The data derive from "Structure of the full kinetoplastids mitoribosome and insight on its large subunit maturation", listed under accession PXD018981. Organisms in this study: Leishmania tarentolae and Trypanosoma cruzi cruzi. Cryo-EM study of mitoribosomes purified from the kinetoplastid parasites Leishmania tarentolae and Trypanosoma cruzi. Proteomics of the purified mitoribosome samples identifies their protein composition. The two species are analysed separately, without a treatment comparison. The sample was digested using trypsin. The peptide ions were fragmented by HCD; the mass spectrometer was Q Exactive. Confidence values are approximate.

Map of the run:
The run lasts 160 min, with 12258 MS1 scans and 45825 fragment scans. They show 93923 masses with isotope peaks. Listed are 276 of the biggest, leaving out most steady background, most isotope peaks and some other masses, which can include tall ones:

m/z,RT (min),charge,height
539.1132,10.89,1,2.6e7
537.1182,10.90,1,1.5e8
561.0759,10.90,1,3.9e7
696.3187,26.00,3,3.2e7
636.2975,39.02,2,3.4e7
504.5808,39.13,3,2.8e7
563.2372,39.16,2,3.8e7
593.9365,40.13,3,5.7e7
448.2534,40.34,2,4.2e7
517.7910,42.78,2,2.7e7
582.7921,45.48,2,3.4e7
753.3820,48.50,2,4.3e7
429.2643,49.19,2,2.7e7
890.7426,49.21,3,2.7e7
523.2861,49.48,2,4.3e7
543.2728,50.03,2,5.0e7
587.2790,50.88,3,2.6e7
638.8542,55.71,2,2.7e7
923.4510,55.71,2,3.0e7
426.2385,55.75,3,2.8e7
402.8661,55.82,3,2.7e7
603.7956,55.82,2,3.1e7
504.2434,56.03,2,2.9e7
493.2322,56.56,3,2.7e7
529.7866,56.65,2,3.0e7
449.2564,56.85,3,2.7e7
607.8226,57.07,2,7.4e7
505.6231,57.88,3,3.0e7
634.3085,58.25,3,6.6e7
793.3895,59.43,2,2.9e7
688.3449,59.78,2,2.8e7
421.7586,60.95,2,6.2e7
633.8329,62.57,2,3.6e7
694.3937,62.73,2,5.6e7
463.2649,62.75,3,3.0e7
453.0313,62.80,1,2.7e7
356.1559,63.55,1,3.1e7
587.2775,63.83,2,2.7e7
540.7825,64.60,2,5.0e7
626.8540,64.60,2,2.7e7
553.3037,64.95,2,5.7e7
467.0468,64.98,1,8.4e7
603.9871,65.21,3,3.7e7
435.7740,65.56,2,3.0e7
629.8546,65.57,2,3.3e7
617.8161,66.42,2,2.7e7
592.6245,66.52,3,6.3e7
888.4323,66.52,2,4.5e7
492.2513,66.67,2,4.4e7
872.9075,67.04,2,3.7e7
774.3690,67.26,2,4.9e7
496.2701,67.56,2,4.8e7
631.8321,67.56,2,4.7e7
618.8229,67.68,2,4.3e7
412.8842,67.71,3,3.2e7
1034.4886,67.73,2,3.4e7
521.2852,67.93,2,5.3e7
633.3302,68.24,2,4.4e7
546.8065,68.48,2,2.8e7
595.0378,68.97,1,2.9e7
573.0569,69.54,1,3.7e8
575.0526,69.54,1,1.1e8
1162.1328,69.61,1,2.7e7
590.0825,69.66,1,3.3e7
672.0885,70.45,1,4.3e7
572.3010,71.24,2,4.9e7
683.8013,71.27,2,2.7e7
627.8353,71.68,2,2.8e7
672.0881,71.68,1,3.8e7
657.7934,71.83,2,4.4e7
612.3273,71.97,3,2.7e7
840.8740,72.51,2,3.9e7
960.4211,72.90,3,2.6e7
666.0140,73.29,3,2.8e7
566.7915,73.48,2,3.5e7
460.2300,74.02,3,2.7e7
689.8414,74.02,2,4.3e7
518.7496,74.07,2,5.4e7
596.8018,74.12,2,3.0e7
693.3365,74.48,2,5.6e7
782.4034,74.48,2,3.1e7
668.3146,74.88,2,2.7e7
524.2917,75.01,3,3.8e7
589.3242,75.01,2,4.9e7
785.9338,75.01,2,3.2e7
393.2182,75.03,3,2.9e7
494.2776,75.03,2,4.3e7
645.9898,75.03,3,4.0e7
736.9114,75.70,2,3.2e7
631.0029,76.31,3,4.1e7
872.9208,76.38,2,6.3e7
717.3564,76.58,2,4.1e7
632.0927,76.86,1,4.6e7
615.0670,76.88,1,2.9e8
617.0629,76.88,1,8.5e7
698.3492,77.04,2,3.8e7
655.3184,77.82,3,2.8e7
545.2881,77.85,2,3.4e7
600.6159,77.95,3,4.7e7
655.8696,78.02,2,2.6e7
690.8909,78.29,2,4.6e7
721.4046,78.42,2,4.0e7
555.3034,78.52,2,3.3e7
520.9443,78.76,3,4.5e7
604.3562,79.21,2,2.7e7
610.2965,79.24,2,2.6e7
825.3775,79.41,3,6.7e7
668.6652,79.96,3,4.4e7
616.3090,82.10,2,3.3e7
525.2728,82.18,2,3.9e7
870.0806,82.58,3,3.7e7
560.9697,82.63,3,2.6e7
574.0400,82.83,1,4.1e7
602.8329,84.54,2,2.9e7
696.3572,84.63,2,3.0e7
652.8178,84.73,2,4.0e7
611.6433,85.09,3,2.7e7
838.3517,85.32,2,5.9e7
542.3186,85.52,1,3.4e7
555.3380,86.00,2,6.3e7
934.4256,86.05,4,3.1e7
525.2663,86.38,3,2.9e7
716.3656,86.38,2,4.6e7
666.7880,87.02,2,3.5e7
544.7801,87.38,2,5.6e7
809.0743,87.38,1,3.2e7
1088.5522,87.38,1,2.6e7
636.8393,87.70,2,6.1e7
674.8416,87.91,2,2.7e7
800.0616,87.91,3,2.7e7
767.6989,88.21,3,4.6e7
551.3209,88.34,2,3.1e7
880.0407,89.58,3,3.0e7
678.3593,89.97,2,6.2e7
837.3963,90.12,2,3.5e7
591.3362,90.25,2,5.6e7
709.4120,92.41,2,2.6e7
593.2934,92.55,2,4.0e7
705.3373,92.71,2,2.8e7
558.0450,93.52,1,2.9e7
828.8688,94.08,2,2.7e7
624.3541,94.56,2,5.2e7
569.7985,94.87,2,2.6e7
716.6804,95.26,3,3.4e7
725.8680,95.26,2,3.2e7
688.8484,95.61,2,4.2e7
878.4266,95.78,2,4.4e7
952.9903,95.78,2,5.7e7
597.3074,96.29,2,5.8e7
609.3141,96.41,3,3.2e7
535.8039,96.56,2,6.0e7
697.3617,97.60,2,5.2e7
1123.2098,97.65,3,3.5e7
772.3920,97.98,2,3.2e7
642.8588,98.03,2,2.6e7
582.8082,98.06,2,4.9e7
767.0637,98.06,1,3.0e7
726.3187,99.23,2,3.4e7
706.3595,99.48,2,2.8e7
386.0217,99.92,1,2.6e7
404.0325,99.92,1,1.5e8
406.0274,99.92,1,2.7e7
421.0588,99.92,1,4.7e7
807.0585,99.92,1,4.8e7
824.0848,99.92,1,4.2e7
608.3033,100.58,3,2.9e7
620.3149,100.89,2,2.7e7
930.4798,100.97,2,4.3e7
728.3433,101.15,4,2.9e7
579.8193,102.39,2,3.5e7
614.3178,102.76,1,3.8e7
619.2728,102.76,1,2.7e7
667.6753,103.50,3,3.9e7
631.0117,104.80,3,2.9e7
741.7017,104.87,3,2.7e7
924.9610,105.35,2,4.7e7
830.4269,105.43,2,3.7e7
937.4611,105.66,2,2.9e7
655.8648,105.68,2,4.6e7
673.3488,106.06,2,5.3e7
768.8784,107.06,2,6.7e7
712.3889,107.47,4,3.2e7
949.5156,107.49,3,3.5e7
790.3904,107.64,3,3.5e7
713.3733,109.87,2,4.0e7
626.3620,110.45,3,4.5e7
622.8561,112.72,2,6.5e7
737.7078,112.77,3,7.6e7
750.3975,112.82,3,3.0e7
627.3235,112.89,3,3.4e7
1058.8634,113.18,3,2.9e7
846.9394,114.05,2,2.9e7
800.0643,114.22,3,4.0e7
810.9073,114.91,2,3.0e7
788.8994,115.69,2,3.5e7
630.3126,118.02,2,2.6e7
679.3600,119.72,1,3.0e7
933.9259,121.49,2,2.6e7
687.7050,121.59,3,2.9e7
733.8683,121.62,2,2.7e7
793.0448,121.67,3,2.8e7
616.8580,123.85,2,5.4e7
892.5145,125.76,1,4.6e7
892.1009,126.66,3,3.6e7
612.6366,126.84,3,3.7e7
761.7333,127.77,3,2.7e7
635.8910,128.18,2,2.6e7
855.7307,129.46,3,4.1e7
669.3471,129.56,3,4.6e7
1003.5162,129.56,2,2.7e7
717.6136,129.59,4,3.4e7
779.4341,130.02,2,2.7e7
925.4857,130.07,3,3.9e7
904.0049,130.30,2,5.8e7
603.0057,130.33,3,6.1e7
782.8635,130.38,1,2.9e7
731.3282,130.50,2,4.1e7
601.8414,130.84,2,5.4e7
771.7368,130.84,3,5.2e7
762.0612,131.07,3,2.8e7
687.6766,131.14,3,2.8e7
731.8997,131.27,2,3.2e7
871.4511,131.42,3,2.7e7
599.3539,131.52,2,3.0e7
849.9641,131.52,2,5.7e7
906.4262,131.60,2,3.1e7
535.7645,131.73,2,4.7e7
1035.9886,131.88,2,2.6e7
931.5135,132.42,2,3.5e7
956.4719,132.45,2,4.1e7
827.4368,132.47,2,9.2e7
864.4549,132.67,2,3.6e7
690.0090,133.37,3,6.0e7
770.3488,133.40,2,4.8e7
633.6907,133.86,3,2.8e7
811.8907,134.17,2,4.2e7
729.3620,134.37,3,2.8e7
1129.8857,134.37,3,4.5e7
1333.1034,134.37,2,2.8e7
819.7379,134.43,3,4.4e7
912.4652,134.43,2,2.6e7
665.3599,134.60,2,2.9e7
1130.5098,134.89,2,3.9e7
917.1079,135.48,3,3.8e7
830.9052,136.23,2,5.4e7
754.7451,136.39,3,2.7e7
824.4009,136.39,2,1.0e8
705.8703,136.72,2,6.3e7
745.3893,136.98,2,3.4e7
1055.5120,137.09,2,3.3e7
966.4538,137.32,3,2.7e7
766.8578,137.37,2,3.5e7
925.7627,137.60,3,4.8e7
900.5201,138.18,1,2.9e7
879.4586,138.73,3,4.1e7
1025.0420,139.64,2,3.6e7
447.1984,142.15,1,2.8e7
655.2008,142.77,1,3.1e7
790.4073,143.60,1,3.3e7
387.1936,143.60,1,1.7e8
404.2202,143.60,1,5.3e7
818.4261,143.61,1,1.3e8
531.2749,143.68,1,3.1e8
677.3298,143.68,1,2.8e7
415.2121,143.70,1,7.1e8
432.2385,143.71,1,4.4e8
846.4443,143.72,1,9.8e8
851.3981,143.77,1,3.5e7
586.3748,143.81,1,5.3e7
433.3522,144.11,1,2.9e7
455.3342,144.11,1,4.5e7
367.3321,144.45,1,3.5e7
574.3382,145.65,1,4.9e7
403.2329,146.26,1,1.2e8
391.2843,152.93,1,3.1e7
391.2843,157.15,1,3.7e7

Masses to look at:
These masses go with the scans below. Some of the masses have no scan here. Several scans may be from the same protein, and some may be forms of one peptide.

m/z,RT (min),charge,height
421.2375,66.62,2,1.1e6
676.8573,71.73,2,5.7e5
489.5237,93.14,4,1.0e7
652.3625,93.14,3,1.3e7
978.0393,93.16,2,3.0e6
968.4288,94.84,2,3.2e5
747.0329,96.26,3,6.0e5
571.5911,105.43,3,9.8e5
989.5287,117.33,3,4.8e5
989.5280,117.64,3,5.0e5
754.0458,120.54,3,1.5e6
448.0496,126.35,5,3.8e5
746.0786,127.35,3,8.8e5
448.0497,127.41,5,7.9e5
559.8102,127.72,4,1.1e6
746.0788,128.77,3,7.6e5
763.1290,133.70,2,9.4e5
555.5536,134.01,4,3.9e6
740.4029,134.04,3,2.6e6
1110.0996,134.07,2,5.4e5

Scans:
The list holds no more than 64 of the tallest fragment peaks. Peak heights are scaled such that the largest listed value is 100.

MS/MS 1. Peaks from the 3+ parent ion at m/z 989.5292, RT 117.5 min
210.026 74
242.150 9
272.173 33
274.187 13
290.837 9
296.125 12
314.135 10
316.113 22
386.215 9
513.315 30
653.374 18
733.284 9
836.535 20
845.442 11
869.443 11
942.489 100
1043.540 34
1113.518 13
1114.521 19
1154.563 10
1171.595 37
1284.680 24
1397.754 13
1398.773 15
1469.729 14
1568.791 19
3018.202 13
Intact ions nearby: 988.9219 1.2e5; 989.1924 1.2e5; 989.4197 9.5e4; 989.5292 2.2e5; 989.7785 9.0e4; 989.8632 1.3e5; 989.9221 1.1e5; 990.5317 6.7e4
Possible identities:
* GRLSVPLLSEC[+57.0215]AGEVLIQTPPAHHEVR as its M+1 isotope (0.90)
Assignments:
942.489	y8
1171.595	y10
1043.540	y9
513.315	b5
1284.680	y11
836.535	b8
1568.791	b15
1469.729	b14
274.187	y2
1397.754	y12
845.442	y7
1154.563	y10-NH3
242.150	internal IQ

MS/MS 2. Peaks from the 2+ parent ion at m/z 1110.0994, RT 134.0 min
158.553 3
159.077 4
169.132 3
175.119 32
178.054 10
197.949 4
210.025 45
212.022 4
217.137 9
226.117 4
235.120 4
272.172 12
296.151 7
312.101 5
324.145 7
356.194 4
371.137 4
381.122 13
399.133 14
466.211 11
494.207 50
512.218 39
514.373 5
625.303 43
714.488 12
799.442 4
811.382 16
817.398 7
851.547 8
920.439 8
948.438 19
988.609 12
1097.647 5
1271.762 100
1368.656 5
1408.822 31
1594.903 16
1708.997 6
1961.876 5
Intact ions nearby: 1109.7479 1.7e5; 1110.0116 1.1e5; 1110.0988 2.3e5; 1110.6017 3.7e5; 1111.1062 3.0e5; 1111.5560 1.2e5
Possible identities:
* C[+39.9949]PASILWHPSVHHSLLLLR (0.70)
Assignments:
1271.762	y11
494.207	b5-H2O
625.303	b6
512.218	b5
175.119	y1
1408.822	y12
948.438	b8
811.382	b7
1594.903	y13
399.133	b4
381.122	b4-H2O
714.488	y6
988.609	y8
851.547	y7
324.145	internal WH
296.151	internal WH-CO
312.101	b3
1368.656	b12
514.373	y4
371.137	a4
159.077	internal AS
235.120	internal HP

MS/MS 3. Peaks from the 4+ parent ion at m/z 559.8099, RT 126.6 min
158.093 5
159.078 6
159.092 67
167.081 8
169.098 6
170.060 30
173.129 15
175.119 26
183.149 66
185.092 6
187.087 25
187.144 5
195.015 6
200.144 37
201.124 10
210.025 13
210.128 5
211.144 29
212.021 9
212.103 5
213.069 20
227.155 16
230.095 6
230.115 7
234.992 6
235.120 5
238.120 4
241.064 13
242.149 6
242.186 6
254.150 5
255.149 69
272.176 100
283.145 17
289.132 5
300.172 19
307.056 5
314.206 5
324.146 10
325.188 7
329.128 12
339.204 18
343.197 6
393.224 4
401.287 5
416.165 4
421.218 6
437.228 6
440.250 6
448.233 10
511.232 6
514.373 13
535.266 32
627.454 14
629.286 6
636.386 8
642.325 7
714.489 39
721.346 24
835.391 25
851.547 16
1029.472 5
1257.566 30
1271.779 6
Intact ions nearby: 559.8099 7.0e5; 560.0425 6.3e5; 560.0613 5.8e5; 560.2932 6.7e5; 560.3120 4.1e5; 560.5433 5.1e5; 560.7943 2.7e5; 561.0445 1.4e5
Possible identities:
* C[+57.0215]PASILWHPSVHHSLLLLR (0.99)
Assignments:
159.092	imm(W)
714.489	y6
175.119	y1
851.547	y7
627.454	y5
514.373	y4
329.128	b3
636.386	y11++
642.325	b6
421.218	internal HPSV
230.095	a2
511.232	b5-H2O
437.228	internal LWH
401.287	y3
314.206	internal SIL
158.093	y1-NH3
416.165	b4

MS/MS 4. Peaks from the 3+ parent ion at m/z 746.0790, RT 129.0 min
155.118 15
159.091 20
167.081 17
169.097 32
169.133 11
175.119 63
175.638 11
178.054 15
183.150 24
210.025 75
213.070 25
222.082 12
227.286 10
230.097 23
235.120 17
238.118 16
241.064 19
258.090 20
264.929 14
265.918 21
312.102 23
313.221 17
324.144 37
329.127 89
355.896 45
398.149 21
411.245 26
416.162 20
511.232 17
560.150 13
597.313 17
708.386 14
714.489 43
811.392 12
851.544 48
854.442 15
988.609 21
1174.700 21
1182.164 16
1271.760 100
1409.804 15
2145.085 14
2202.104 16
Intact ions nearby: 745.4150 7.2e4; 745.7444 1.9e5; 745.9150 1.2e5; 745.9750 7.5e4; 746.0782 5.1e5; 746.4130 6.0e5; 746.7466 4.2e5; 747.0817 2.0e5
The same neutral mass as scan 3, at another charge, but 2 min later. Shared peaks include scan 3's b3, b4, y1, y6 and y7.
Possible identities:
* C[+57.0215]PASILWHPSVHHSLLLLR (0.99)
Assignments:
1271.760	y11
329.127	b3
175.119	y1
851.544	y7
714.489	y6
324.144	internal WH
169.097	internal PA
230.097	a2
988.609	y8
1174.700	y10
398.149	b4-H2O
159.091	imm(W)
416.162	b4
258.090	b2
235.120	internal HP
511.232	b5-H2O

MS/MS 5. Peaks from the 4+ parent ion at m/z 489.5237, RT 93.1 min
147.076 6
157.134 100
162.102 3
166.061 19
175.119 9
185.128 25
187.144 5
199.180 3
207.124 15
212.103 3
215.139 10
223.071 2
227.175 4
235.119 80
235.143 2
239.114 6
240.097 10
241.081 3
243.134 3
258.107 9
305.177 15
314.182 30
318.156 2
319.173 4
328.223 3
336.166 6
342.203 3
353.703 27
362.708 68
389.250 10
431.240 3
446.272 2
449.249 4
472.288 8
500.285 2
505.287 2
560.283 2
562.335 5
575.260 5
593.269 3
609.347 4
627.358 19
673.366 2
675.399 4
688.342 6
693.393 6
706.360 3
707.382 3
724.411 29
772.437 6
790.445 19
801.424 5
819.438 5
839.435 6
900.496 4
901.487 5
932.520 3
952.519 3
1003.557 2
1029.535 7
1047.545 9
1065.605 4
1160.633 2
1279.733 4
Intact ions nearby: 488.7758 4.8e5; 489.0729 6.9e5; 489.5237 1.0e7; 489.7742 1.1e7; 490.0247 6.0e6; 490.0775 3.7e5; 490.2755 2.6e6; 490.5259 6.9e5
Possible identities:
* ALEQPHTLLLDPHTTLR (0.99)
Assignments:
157.134	a2
235.119	internal PH
362.708	y6++
314.182	y5++
724.411	y6
353.703	y6-H2O++
185.128	b2
627.358	y5
207.124	internal PH-CO
305.177	y5-H2O++
215.139	internal TL
389.250	y3
240.097	internal EQ-H2O
258.107	internal EQ
175.119	y1
472.288	y4-H2O
839.435	y7
239.114	internal HT
336.166	internal PHT
562.335	internal PHTLL
187.144	internal TL-CO
449.249	internal PHTL
1279.733	y11
609.347	y5-H2O
1065.605	y9
227.175	internal LL
342.203	internal LLD
243.134	internal LE
952.519	y8
199.180	internal LL-CO
328.223	internal TLL
707.382	y6-NH3
318.156	internal PHT-H2O
505.287	y13+++
1003.557	b9

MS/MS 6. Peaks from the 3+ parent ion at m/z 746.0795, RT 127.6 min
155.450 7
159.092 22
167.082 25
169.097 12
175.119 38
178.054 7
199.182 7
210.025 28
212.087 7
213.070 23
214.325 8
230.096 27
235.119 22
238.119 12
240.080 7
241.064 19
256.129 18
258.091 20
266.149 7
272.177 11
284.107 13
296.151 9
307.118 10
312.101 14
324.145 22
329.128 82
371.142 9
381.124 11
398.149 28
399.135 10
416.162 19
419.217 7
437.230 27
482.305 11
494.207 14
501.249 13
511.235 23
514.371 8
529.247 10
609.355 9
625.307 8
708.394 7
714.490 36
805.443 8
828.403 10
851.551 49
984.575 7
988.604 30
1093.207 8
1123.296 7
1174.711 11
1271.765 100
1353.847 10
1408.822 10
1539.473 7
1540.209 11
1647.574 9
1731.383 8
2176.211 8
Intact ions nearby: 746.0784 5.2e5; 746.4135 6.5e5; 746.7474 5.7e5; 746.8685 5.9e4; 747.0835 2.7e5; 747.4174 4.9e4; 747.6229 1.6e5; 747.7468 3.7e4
Same precursor as scan 4. The peaks in common include that scan's b3, b4, y1, y6, y7, y8, y10 and y11.
Possible identities:
* C[+57.0215]PASILWHPSVHHSLLLLR (0.99)
Assignments:
1271.765	y11
329.128	b3
851.551	y7
175.119	y1
714.490	y6
988.604	y8
398.149	b4-H2O
230.096	a2
437.230	internal LWH
511.235	b5-H2O
324.145	internal WH
159.092	imm(W)
235.119	internal HP
258.091	b2
416.162	b4
256.129	internal PAS
501.249	a5
169.097	internal PA
238.119	internal PAS-H2O
1174.711	y10
828.403	b7
1408.822	y12
529.247	b5
296.151	internal WH-CO
514.371	y4
240.080	b2-H2O

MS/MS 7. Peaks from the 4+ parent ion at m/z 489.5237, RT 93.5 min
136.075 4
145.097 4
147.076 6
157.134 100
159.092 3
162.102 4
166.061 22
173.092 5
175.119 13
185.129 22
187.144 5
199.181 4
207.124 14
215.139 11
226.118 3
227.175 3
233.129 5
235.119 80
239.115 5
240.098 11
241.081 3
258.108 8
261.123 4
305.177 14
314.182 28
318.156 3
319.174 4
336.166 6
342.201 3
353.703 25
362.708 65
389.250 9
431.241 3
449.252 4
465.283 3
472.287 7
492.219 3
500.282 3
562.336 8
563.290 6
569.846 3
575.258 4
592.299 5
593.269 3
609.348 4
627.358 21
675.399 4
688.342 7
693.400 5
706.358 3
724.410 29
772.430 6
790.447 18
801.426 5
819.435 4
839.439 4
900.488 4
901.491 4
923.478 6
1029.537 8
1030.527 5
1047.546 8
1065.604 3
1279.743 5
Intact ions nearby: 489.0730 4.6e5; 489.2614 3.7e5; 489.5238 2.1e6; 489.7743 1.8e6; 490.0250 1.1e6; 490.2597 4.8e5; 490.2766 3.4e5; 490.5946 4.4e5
Same precursor as scan 5 and at about the same time. Shared peaks include scan 5's y3, y5, y5++, y6, y6++, y7, y9 and y11.
Possible identities:
* ALEQPHTLLLDPHTTLR (0.99)
Assignments:
157.134	a2
235.119	internal PH
362.708	y6++
724.410	y6
314.182	y5++
353.703	y6-H2O++
185.129	b2
627.358	y5
207.124	internal PH-CO
305.177	y5-H2O++
175.119	y1
240.098	internal EQ-H2O
215.139	internal TL
389.250	y3
258.108	internal EQ
562.336	internal PHTLL
472.287	y4-H2O
336.166	internal PHT
239.115	internal HT
1279.743	y11
187.144	internal TL-CO
839.439	y7
449.252	internal PHTL
199.181	internal LL-CO
609.348	y5-H2O
318.156	internal PHT-H2O
492.219	internal EQPH
1065.604	y9
227.175	internal LL
465.283	internal HTLL
226.118	internal QP
342.201	internal LLD

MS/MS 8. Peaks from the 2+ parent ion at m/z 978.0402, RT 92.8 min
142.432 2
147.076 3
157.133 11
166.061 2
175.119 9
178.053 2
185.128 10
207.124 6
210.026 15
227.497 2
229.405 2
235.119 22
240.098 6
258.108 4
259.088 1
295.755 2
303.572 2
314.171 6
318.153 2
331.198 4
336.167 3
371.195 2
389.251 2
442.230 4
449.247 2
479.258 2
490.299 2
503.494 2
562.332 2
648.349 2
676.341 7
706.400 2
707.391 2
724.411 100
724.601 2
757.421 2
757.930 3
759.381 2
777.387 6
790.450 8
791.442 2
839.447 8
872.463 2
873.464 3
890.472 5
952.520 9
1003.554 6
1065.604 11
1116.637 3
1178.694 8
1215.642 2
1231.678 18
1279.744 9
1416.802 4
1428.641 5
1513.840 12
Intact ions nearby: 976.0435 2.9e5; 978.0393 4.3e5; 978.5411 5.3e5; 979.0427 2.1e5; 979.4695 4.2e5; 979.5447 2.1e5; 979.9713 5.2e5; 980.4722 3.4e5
Same neutral mass as scan 5, at another charge and at about the same time. Shared peaks include that scan's b9, y1, y3, y6, y7, y8, y9 and y11.
Possible identities:
* ALEQPHTLLLDPHTTLR (0.99)
Assignments:
724.411	y6
235.119	internal PH
1231.678	b11
1513.840	y13
157.133	a2
1065.604	y9
185.128	b2
175.119	y1
1279.744	y11
952.520	y8
1178.694	y10
839.447	y7
676.341	b6
1003.554	b9
777.387	b7
207.124	internal PH-CO
314.171	b3
240.098	internal EQ-H2O
890.472	b8
258.108	internal EQ
1416.802	y12
442.230	b4
336.167	internal PHT
1116.637	b10
449.247	internal PHTL
562.332	internal PHTLL
759.381	b7-H2O
707.391	y6-NH3
872.463	b8-H2O
389.251	y3
648.349	a6
757.421	y13++
371.195	internal LEQ
318.153	internal PHT-H2O
706.400	y6-H2O
490.299	y4

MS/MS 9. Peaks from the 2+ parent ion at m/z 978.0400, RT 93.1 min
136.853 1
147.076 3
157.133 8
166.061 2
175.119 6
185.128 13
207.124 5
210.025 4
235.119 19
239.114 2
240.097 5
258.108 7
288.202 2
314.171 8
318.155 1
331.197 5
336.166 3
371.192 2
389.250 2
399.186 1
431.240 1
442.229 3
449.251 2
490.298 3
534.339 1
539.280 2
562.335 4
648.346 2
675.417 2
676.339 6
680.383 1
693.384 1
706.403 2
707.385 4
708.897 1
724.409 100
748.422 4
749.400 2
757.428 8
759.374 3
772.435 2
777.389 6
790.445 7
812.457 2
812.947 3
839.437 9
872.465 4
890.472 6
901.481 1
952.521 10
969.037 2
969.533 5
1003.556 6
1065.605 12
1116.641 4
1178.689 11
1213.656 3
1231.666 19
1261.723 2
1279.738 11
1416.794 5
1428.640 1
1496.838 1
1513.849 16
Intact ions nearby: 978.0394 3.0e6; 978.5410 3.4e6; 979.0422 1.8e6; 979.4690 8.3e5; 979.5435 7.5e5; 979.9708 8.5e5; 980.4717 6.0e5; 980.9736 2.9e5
The same neutral mass as scan 5, in a different charge state and at about the same time. Recurring here: scan 5's b9, y1, y3, y6, y7, y8, y9 and y11.
Possible identities:
* ALEQPHTLLLDPHTTLR (0.99)
Assignments:
724.409	y6
235.119	internal PH
1231.666	b11
1513.849	y13
185.128	b2
1065.605	y9
1279.738	y11
1178.689	y10
952.521	y8
839.437	y7
157.133	a2
314.171	b3
757.428	y13++
258.108	internal EQ
777.389	b7
890.472	b8
1003.556	b9
676.339	b6
175.119	y1
1416.794	y12
240.097	internal EQ-H2O
207.124	internal PH-CO
969.533	precursor-NH3++
1116.641	b10
707.385	y6-NH3
872.465	b8-H2O
748.422	y13-H2O++
562.335	internal PHTLL
442.229	b4
336.166	internal PHT
1213.656	b11-H2O
490.298	y4
759.374	b7-H2O
812.947	y14-NH3++
1261.723	y11-H2O
449.251	internal PHTL
389.250	y3
706.403	y6-H2O
675.417	internal PHTLLL
648.346	a6
812.457	y14-H2O++
969.037	precursor-H2O++
239.114	internal HT
539.280	b5
288.202	y2
371.192	internal LEQ
318.155	internal PHT-H2O
708.897	y12++

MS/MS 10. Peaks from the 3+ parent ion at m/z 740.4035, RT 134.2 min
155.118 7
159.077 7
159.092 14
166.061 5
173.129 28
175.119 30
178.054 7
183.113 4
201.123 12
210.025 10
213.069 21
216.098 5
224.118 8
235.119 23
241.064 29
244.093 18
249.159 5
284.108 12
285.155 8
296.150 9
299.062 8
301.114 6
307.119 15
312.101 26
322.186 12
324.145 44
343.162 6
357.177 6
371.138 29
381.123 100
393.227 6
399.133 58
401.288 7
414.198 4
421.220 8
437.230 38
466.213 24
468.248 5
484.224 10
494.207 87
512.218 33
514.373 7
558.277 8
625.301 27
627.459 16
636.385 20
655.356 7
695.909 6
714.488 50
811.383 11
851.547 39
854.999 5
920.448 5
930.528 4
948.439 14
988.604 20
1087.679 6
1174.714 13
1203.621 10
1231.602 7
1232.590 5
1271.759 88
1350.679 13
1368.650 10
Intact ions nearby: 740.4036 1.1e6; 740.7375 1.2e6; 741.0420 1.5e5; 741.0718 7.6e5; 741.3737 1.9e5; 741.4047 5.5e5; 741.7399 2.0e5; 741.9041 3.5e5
Relative to scan 3, this peptide measures about 17.02 Da lighter. Shared peaks include that scan's y1, y3, y4, y5, y6, y7 and y11++. Shifted by that mass: that scan's b3 to 312.101, b4 to 399.133, b6 to 625.301.
Possible identities:
* C[+39.9949]PASILWHPSVHHSLLLLR (0.75)
Assignments:
381.123	b4-H2O
1271.759	y11
494.207	b5-H2O
399.133	b4
714.488	y6
324.145	internal WH
851.547	y7
437.230	internal LWH
512.218	b5
175.119	y1
241.064	b2
371.138	a4
173.129	internal SI-CO
625.301	b6
312.101	b3
235.119	internal HP
213.069	a2
636.385	y11++
988.604	y8
627.459	y5
948.439	b8
159.092	imm(W)
1174.714	y10
284.108	a3
201.123	internal SI
811.383	b7
484.224	a5
1368.650	b12
296.150	internal WH-CO
421.220	internal HPSV
558.277	internal PSVHH
514.373	y4
1231.602	b11
159.077	internal AS
401.288	y3
1087.679	y9
695.909	y12-H2O++
920.448	a8
183.113	internal SI-H2O

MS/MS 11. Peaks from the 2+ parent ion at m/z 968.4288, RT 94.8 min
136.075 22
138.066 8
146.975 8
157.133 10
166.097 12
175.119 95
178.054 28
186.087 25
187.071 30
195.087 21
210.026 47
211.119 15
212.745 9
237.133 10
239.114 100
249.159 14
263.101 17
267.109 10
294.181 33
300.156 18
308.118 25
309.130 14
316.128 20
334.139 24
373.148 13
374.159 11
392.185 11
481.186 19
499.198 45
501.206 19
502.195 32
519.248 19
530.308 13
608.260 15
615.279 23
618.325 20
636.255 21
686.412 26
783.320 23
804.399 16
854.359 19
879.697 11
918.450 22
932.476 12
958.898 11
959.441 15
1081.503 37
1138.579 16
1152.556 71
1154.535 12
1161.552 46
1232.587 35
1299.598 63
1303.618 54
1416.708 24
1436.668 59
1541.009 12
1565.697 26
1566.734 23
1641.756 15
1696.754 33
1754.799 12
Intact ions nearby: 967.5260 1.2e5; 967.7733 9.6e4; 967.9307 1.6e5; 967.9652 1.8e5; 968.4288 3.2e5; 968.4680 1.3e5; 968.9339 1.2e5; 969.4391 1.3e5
Possible identities: no reliable match
A peptide near this m/z would explain some peaks: QGFGELAAGGDMDRHVFK, charge 2, m/z 967.96; its peaks: b2 186.087, y2 294.181, y4 530.308, y5 686.412, y7 932.476, y10 1161.552, y11 1232.587, y12 1303.618, y13 1416.708

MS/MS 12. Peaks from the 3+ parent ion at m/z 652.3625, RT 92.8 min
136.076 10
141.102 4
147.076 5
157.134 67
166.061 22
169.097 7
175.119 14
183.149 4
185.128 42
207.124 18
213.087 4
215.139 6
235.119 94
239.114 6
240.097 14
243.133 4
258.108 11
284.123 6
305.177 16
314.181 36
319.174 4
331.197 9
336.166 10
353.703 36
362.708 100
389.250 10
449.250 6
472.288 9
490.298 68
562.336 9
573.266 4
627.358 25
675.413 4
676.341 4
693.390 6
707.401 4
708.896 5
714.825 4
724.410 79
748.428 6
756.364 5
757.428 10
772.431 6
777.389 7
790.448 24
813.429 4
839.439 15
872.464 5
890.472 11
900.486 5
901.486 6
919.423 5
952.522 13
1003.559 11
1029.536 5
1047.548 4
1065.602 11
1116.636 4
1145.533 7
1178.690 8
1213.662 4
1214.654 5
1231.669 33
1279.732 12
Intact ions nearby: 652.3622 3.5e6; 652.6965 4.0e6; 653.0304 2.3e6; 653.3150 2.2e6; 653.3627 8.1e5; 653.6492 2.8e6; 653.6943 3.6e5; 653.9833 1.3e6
Same neutral mass as scan 5, in a different charge state and at about the same time. The peaks in common include scan 5's y5, y5++, y6, y6++, y7, y8, y9 and y11.
Possible identities:
* ALEQPHTLLLDPHTTLR (0.99)
Assignments:
362.708	y6++
235.119	internal PH
724.410	y6
490.298	y4
157.134	a2
185.128	b2
314.181	y5++
353.703	y6-H2O++
1231.669	b11
627.358	y5
207.124	internal PH-CO
305.177	y5-H2O++
839.439	y7
175.119	y1
240.097	internal EQ-H2O
952.522	y8
1279.732	y11
1003.559	b9
1065.602	y9
258.108	internal EQ
890.472	b8
389.250	y3
757.428	y13++
336.166	internal PHT
562.336	internal PHTLL
472.288	y4-H2O
1178.690	y10
777.389	b7
449.250	internal PHTL
239.114	internal HT
215.139	internal TL
748.428	y13-H2O++
872.464	b8-H2O
708.896	y12++
213.087	internal DP
676.341	b6
1213.662	b11-H2O
243.133	internal LE
1116.636	b10

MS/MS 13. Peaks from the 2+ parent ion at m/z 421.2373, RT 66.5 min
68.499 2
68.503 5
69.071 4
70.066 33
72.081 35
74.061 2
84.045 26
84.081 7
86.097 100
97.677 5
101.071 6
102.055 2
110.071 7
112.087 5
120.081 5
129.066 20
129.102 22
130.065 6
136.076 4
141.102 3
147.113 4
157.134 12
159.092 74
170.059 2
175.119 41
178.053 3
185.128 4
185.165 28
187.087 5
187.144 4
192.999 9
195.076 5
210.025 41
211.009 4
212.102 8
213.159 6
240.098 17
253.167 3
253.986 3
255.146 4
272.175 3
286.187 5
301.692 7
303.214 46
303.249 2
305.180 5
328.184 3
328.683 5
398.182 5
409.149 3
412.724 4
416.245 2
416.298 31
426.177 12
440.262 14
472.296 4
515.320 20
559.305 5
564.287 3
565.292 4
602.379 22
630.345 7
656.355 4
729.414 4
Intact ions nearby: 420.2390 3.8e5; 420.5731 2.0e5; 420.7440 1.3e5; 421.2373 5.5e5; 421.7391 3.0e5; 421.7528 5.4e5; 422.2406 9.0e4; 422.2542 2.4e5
Possible identities: unassigned
A peptide near this m/z would explain some peaks: IVDPLSAK, charge 2, m/z 421.75; its peaks: y1 147.113, b2 213.159, y3 305.180, b3 328.184, y5 515.320, y6 630.345, y7 729.414

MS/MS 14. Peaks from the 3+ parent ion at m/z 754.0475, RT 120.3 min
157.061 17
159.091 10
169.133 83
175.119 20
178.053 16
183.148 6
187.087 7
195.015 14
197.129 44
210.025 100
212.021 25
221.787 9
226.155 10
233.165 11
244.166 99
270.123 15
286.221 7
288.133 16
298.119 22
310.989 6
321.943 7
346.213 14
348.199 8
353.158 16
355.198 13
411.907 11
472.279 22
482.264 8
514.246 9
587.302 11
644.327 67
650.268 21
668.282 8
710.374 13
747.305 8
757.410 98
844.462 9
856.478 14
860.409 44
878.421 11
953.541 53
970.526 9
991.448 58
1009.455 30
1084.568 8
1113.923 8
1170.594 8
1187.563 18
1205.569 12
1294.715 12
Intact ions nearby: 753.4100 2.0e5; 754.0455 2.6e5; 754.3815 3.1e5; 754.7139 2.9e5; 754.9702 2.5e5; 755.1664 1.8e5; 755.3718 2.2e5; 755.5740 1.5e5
Possible identities: no reliable match

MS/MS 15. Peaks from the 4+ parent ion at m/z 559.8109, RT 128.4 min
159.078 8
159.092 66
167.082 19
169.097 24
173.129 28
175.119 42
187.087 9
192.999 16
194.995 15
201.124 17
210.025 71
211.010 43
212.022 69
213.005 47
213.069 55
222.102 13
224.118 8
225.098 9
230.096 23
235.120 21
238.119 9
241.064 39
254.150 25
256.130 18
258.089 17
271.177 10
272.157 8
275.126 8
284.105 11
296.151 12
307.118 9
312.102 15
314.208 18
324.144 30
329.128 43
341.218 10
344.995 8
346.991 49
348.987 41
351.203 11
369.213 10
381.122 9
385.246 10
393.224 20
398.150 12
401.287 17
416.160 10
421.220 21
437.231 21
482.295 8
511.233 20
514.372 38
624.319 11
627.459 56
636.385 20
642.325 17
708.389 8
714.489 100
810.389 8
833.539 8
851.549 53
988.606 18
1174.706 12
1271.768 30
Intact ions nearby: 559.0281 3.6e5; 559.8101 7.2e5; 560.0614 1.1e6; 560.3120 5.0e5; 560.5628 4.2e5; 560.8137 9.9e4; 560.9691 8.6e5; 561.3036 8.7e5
Same neutral mass as scan 4, at another charge. Shared peaks include scan 4's b3, b4, y1, y6, y7, y8, y10 and y11.
Possible identities:
* C[+57.0215]PASILWHPSVHHSLLLLR (0.99)
Assignments:
714.489	y6
159.092	imm(W)
627.459	y5
851.549	y7
329.128	b3
175.119	y1
514.372	y4
1271.768	y11
324.144	internal WH
173.129	internal SI-CO
169.097	internal PA
230.096	a2
437.231	internal LWH
421.220	internal HPSV
235.120	internal HP
636.385	y11++
511.233	b5-H2O
988.606	y8
256.130	internal PAS
314.208	internal SIL
642.325	b6
201.124	internal SI
401.287	y3
258.089	b2
398.150	b4-H2O
1174.706	y10
296.151	internal WH-CO
624.319	b6-H2O
416.160	b4
385.246	internal ASIL
369.213	internal PASI
271.177	y2-NH3
225.098	internal HS
238.119	internal PAS-H2O
159.078	internal AS
810.389	b7-H2O
275.126	internal HH
833.539	y7-H2O
482.295	internal PASIL

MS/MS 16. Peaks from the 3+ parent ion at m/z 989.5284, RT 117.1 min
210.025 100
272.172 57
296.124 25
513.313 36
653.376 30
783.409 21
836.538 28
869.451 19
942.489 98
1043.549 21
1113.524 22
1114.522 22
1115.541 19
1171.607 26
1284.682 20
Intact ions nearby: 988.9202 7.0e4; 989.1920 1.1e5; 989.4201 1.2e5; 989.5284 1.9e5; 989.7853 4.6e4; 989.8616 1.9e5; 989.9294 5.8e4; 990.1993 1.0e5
Possible identities:
* GRLSVPLLSEC[+57.0215]AGEVLIQTPPAHHEVR as its M+1 isotope (0.60)
Assignments:
942.489	y8
513.313	b5
836.538	b8
1171.607	y10
1043.549	y9
1284.682	y11

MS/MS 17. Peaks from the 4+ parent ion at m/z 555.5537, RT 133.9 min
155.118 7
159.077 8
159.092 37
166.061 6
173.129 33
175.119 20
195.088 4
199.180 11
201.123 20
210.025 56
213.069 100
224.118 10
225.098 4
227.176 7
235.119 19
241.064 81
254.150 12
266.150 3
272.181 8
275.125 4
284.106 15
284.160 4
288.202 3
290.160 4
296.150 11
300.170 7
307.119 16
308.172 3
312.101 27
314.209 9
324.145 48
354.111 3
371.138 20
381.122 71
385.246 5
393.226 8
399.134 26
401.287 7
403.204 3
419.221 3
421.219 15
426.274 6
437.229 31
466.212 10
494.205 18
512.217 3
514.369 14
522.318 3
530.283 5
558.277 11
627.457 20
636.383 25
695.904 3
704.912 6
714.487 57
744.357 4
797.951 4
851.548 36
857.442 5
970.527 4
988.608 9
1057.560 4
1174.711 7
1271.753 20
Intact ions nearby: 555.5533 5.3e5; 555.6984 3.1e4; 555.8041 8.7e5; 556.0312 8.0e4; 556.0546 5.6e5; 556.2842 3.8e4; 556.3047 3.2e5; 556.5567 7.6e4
Compared with scan 3, the neutral mass is about 17.02 Da lighter. Shared peaks include scan 3's y1, y3, y4, y5, y6, y7 and y11++. Shifted by that mass: scan 3's b3 to 312.101, b4 to 399.134.
Possible identities:
* C[+39.9949]PASILWHPSVHHSLLLLR (0.75)
Assignments:
213.069	a2
241.064	b2
381.122	b4-H2O
714.487	y6
324.145	internal WH
159.092	imm(W)
851.548	y7
173.129	internal SI-CO
437.229	internal LWH
312.101	b3
399.134	b4
636.383	y11++
201.123	internal SI
1271.753	y11
175.119	y1
371.138	a4
627.457	y5
235.119	internal HP
494.205	b5-H2O
284.106	a3
421.219	internal HPSV
514.369	y4
296.150	internal WH-CO
199.180	internal IL-CO
558.277	internal PSVHH
988.608	y8
314.209	internal SIL
159.077	internal AS
401.287	y3
300.170	internal LW
1174.711	y10
227.176	internal IL
704.912	y12++
426.274	y7++
385.246	internal ASIL
225.098	internal HS
275.125	internal HH
284.160	internal PSV
797.951	y13++
744.357	b13-H2O++
288.202	y2
512.217	b5
695.904	y12-H2O++
266.150	internal PSV-H2O

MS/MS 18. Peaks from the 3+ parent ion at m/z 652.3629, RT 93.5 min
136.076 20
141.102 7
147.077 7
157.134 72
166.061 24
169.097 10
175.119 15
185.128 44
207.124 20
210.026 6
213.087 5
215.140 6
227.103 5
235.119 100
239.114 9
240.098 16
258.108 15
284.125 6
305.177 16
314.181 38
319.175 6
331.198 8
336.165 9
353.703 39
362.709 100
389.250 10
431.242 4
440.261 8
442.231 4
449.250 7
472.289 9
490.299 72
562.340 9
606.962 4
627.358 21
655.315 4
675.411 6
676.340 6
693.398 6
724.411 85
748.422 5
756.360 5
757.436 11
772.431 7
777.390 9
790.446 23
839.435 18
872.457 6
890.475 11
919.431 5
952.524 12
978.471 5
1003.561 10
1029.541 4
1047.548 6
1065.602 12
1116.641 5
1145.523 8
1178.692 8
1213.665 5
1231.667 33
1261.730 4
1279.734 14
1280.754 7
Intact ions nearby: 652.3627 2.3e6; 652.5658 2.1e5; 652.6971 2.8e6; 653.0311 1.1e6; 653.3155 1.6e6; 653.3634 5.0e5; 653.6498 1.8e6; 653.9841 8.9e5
Same neutral mass as scan 8, at another charge. The peaks in common include that scan's y4, y6, y7, y8, y9, y10, y11 and y13++.
Possible identities:
* ALEQPHTLLLDPHTTLR (0.99)
Assignments:
362.709	y6++
235.119	internal PH
724.411	y6
490.299	y4
157.134	a2
185.128	b2
353.703	y6-H2O++
314.181	y5++
1231.667	b11
627.358	y5
207.124	internal PH-CO
839.435	y7
240.098	internal EQ-H2O
305.177	y5-H2O++
175.119	y1
258.108	internal EQ
1279.734	y11
952.524	y8
1065.602	y9
890.475	b8
757.436	y13++
389.250	y3
1003.561	b9
472.289	y4-H2O
336.165	internal PHT
239.114	internal HT
777.390	b7
1178.692	y10
449.250	internal PHTL
872.457	b8-H2O
215.140	internal TL
676.340	b6
213.087	internal DP
748.422	y13-H2O++
1116.641	b10
1213.665	b11-H2O
442.231	b4
1261.730	y11-H2O
Probably mixed in: APITFPDAPEYTNEAGHK, charge 3, m/z 653.32; its peaks: b2 169.097, y6 655.315, y7 756.360, y8 919.431, y10 1145.523

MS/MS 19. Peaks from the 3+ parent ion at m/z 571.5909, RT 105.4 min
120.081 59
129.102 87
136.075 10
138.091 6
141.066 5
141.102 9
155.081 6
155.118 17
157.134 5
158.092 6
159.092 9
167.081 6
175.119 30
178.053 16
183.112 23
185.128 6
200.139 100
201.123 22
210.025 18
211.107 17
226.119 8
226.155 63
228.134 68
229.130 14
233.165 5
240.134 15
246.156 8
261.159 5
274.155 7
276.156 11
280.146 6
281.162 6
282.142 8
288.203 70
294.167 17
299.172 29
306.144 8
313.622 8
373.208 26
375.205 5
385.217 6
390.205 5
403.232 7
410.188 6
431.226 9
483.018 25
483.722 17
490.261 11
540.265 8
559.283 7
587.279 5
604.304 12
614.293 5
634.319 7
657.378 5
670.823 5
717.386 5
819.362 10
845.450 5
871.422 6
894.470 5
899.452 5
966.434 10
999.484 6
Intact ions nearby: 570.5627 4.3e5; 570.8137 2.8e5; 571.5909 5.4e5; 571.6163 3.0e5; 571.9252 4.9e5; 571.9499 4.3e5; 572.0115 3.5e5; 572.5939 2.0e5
Possible identities: unassigned
A peptide near this m/z would explain some peaks: HRHQMEFLFNPKE, charge 3, m/z 571.62; its peaks: y2 276.156, b2 294.167, y3 373.208, b3 431.226, b4 559.283, y5 634.319, y7 894.470, b7 966.434

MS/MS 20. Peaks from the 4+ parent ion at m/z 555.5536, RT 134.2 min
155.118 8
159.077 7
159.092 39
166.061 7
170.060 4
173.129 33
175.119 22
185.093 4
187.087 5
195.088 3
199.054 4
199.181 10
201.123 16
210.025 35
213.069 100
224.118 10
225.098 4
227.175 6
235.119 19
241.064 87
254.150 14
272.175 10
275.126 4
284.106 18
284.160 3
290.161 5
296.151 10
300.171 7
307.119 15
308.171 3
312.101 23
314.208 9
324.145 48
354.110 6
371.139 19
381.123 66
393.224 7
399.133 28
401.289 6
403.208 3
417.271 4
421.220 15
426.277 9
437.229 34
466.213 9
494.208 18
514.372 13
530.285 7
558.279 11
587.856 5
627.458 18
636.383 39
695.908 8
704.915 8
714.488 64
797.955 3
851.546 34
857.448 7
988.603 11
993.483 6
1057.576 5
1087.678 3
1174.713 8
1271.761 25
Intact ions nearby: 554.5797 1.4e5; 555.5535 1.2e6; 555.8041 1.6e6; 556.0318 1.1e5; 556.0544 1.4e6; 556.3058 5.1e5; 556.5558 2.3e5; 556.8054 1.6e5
Relative to scan 3, the neutral mass is about 17.03 Da lighter. The peaks in common include that scan's y1, y3, y4, y5, y6, y7 and y11++. Moved by the same mass: scan 3's b3 to 312.101, b4 to 399.133.
Possible identities:
* C[+39.9949]PASILWHPSVHHSLLLLR (0.75)
Assignments:
213.069	a2
241.064	b2
381.123	b4-H2O
714.488	y6
324.145	internal WH
636.383	y11++
159.092	imm(W)
851.546	y7
437.229	internal LWH
173.129	internal SI-CO
399.133	b4
1271.761	y11
312.101	b3
175.119	y1
235.119	internal HP
371.139	a4
284.106	a3
627.458	y5
494.208	b5-H2O
201.123	internal SI
421.220	internal HPSV
514.372	y4
988.603	y8
558.279	internal PSVHH
296.151	internal WH-CO
199.181	internal IL-CO
272.175	internal LW-CO
426.277	y7++
314.208	internal SIL
704.915	y12++
695.908	y12-H2O++
1174.713	y10
300.171	internal LW
159.077	internal AS
227.175	internal IL
401.289	y3
587.856	y10++
225.098	internal HS
417.271	y7-H2O++
275.126	internal HH
185.093	internal PS
1087.678	y9
284.160	internal PSV
797.955	y13++

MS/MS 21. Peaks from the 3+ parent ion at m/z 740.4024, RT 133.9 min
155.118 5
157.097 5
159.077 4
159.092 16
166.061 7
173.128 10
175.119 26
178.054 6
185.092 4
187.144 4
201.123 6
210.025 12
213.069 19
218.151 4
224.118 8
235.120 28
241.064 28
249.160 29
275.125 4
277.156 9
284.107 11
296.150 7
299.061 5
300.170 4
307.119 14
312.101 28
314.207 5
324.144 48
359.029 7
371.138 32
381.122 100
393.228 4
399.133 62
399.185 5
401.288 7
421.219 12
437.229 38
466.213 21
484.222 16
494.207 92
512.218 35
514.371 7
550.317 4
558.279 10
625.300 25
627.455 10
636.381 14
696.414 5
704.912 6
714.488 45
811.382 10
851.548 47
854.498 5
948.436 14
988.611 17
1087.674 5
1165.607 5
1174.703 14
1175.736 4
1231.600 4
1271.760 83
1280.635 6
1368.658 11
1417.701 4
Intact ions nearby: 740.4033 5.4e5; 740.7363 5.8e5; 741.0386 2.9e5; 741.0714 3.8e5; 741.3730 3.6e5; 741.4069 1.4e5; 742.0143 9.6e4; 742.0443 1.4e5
Against scan 3, this peptide measures about 17.03 Da lighter. The peaks in common include that scan's y1, y3, y4, y5, y6, y7 and y11++. Moved by the same mass: that scan's b3 to 312.101, b4 to 399.133, b6 to 625.300.
Possible identities:
* C[+39.9949]PASILWHPSVHHSLLLLR (0.75)
Assignments:
381.122	b4-H2O
494.207	b5-H2O
1271.760	y11
399.133	b4
324.144	internal WH
851.548	y7
714.488	y6
437.229	internal LWH
512.218	b5
371.138	a4
235.120	internal HP
312.101	b3
241.064	b2
175.119	y1
625.300	b6
213.069	a2
988.611	y8
484.222	a5
159.092	imm(W)
1174.703	y10
636.381	y11++
948.436	b8
421.219	internal HPSV
284.107	a3
1368.658	b12
627.455	y5
558.279	internal PSVHH
811.382	b7
173.128	internal SI-CO
514.371	y4
296.150	internal WH-CO
401.288	y3
704.912	y12++
201.123	internal SI
157.097	internal PS-CO
854.498	y14++
314.207	internal SIL
1087.674	y9
159.077	internal AS
185.092	internal PS
275.125	internal HH
300.170	internal LW
1231.600	b11
550.317	internal ILWH

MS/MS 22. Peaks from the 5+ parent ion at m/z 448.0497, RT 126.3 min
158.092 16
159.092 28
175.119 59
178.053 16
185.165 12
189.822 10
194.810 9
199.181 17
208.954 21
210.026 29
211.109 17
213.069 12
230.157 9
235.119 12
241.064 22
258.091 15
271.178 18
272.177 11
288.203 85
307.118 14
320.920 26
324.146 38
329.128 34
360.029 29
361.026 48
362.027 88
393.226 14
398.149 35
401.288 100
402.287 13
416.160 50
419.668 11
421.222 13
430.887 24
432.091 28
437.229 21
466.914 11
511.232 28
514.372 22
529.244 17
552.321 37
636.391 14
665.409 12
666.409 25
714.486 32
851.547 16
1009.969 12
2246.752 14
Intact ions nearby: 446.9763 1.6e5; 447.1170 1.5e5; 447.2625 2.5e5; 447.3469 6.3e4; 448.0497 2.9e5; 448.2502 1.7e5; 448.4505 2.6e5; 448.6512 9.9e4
Same neutral mass as scan 3, in a different charge state and at about the same time. Shared peaks include that scan's b3, b4, y1, y3, y4, y6 and y7.
Possible identities:
* C[+57.0215]PASILWHPSVHHSLLLLR (0.99)
Assignments:
401.288	y3
288.203	y2
175.119	y1
416.160	b4
324.146	internal WH
398.149	b4-H2O
329.128	b3
714.486	y6
159.092	imm(W)
511.232	b5-H2O
514.372	y4
437.229	internal LWH
271.178	y2-NH3
529.244	b5
158.092	y1-NH3
851.547	y7
258.091	b2
421.222	internal HPSV
235.119	internal HP

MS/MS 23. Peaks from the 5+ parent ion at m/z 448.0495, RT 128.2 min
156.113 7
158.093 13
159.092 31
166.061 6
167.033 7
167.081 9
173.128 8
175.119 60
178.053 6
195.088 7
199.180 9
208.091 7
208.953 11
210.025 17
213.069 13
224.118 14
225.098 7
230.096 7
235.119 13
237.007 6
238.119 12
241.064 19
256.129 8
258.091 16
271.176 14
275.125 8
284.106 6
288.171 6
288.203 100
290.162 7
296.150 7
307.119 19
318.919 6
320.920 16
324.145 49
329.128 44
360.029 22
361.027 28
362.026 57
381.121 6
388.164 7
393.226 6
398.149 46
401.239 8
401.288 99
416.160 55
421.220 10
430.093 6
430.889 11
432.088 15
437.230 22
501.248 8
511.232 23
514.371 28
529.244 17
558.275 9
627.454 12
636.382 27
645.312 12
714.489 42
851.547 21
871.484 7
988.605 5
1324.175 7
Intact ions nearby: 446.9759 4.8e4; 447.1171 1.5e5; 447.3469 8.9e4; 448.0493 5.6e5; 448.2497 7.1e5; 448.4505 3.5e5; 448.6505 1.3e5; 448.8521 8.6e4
The same neutral mass as scan 3, in a different charge state, but 2 min later. Recurring here: that scan's b4, y1, y3, y4, y5, y6, y7 and y11++.
Possible identities:
* C[+57.0215]PASILWHPSVHHSLLLLR (0.99)
Assignments:
288.203	y2
401.288	y3
175.119	y1
416.160	b4
324.145	internal WH
398.149	b4-H2O
329.128	b3
714.489	y6
159.092	imm(W)
514.371	y4
636.382	y11++
511.232	b5-H2O
437.230	internal LWH
851.547	y7
529.244	b5
258.091	b2
271.176	y2-NH3
235.119	internal HP
158.093	y1-NH3
627.454	y5
238.119	internal PAS-H2O
645.312	internal PSVHHS
421.220	internal HPSV
558.275	internal PSVHH
501.248	a5
256.129	internal PAS
275.125	internal HH
296.150	internal WH-CO
230.096	a2
388.164	a4
225.098	internal HS
988.605	y8

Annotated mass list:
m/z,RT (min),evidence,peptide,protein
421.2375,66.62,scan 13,no label,-
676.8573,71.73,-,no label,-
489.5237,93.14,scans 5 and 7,ALEQPHTLLLDPHTTLR,Uncharacterized protein (A0A640KQ07)
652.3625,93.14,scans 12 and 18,ALEQPHTLLLDPHTTLR,Uncharacterized protein (A0A640KQ07)
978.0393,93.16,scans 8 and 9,ALEQPHTLLLDPHTTLR,Uncharacterized protein (A0A640KQ07)
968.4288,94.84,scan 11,no label,-
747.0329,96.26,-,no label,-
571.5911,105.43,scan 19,no label,-
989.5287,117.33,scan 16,GRLSVPLLSEC[+57.0215]AGEVLIQTPPAHHEVR as its M+1 isotope (uncertain),"Uncharacterized protein (A0A640KQ07), if the peptide is right"
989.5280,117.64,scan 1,GRLSVPLLSEC[+57.0215]AGEVLIQTPPAHHEVR as its M+1 isotope,Uncharacterized protein (A0A640KQ07)
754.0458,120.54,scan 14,no label,-
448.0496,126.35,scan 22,C[+57.0215]PASILWHPSVHHSLLLLR,Uncharacterized protein (A0A640KQ07)
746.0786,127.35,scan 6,C[+57.0215]PASILWHPSVHHSLLLLR,Uncharacterized protein (A0A640KQ07)
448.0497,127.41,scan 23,C[+57.0215]PASILWHPSVHHSLLLLR,Uncharacterized protein (A0A640KQ07)
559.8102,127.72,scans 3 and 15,C[+57.0215]PASILWHPSVHHSLLLLR,Uncharacterized protein (A0A640KQ07)
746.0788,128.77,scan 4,C[+57.0215]PASILWHPSVHHSLLLLR,Uncharacterized protein (A0A640KQ07)
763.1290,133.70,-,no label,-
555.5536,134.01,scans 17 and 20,C[+39.9949]PASILWHPSVHHSLLLLR (uncertain),"Uncharacterized protein (A0A640KQ07), if the peptide is right"
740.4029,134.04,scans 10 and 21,C[+39.9949]PASILWHPSVHHSLLLLR (uncertain),"Uncharacterized protein (A0A640KQ07), if the peptide is right"
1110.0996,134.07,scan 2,C[+39.9949]PASILWHPSVHHSLLLLR (uncertain),"Uncharacterized protein (A0A640KQ07), if the peptide is right"

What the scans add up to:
- Scans 1, 3, 4, 5, 6, 7, 8, 9, 12, 15, 18, 22 and 23: 3 peptides of Uncharacterized protein (LtaPh_3120300, A0A640KQ07). These scans cover residues 6-68 of its 321 residues. Scans 2, 10, 16, 17, 20 and 21 may belong here too.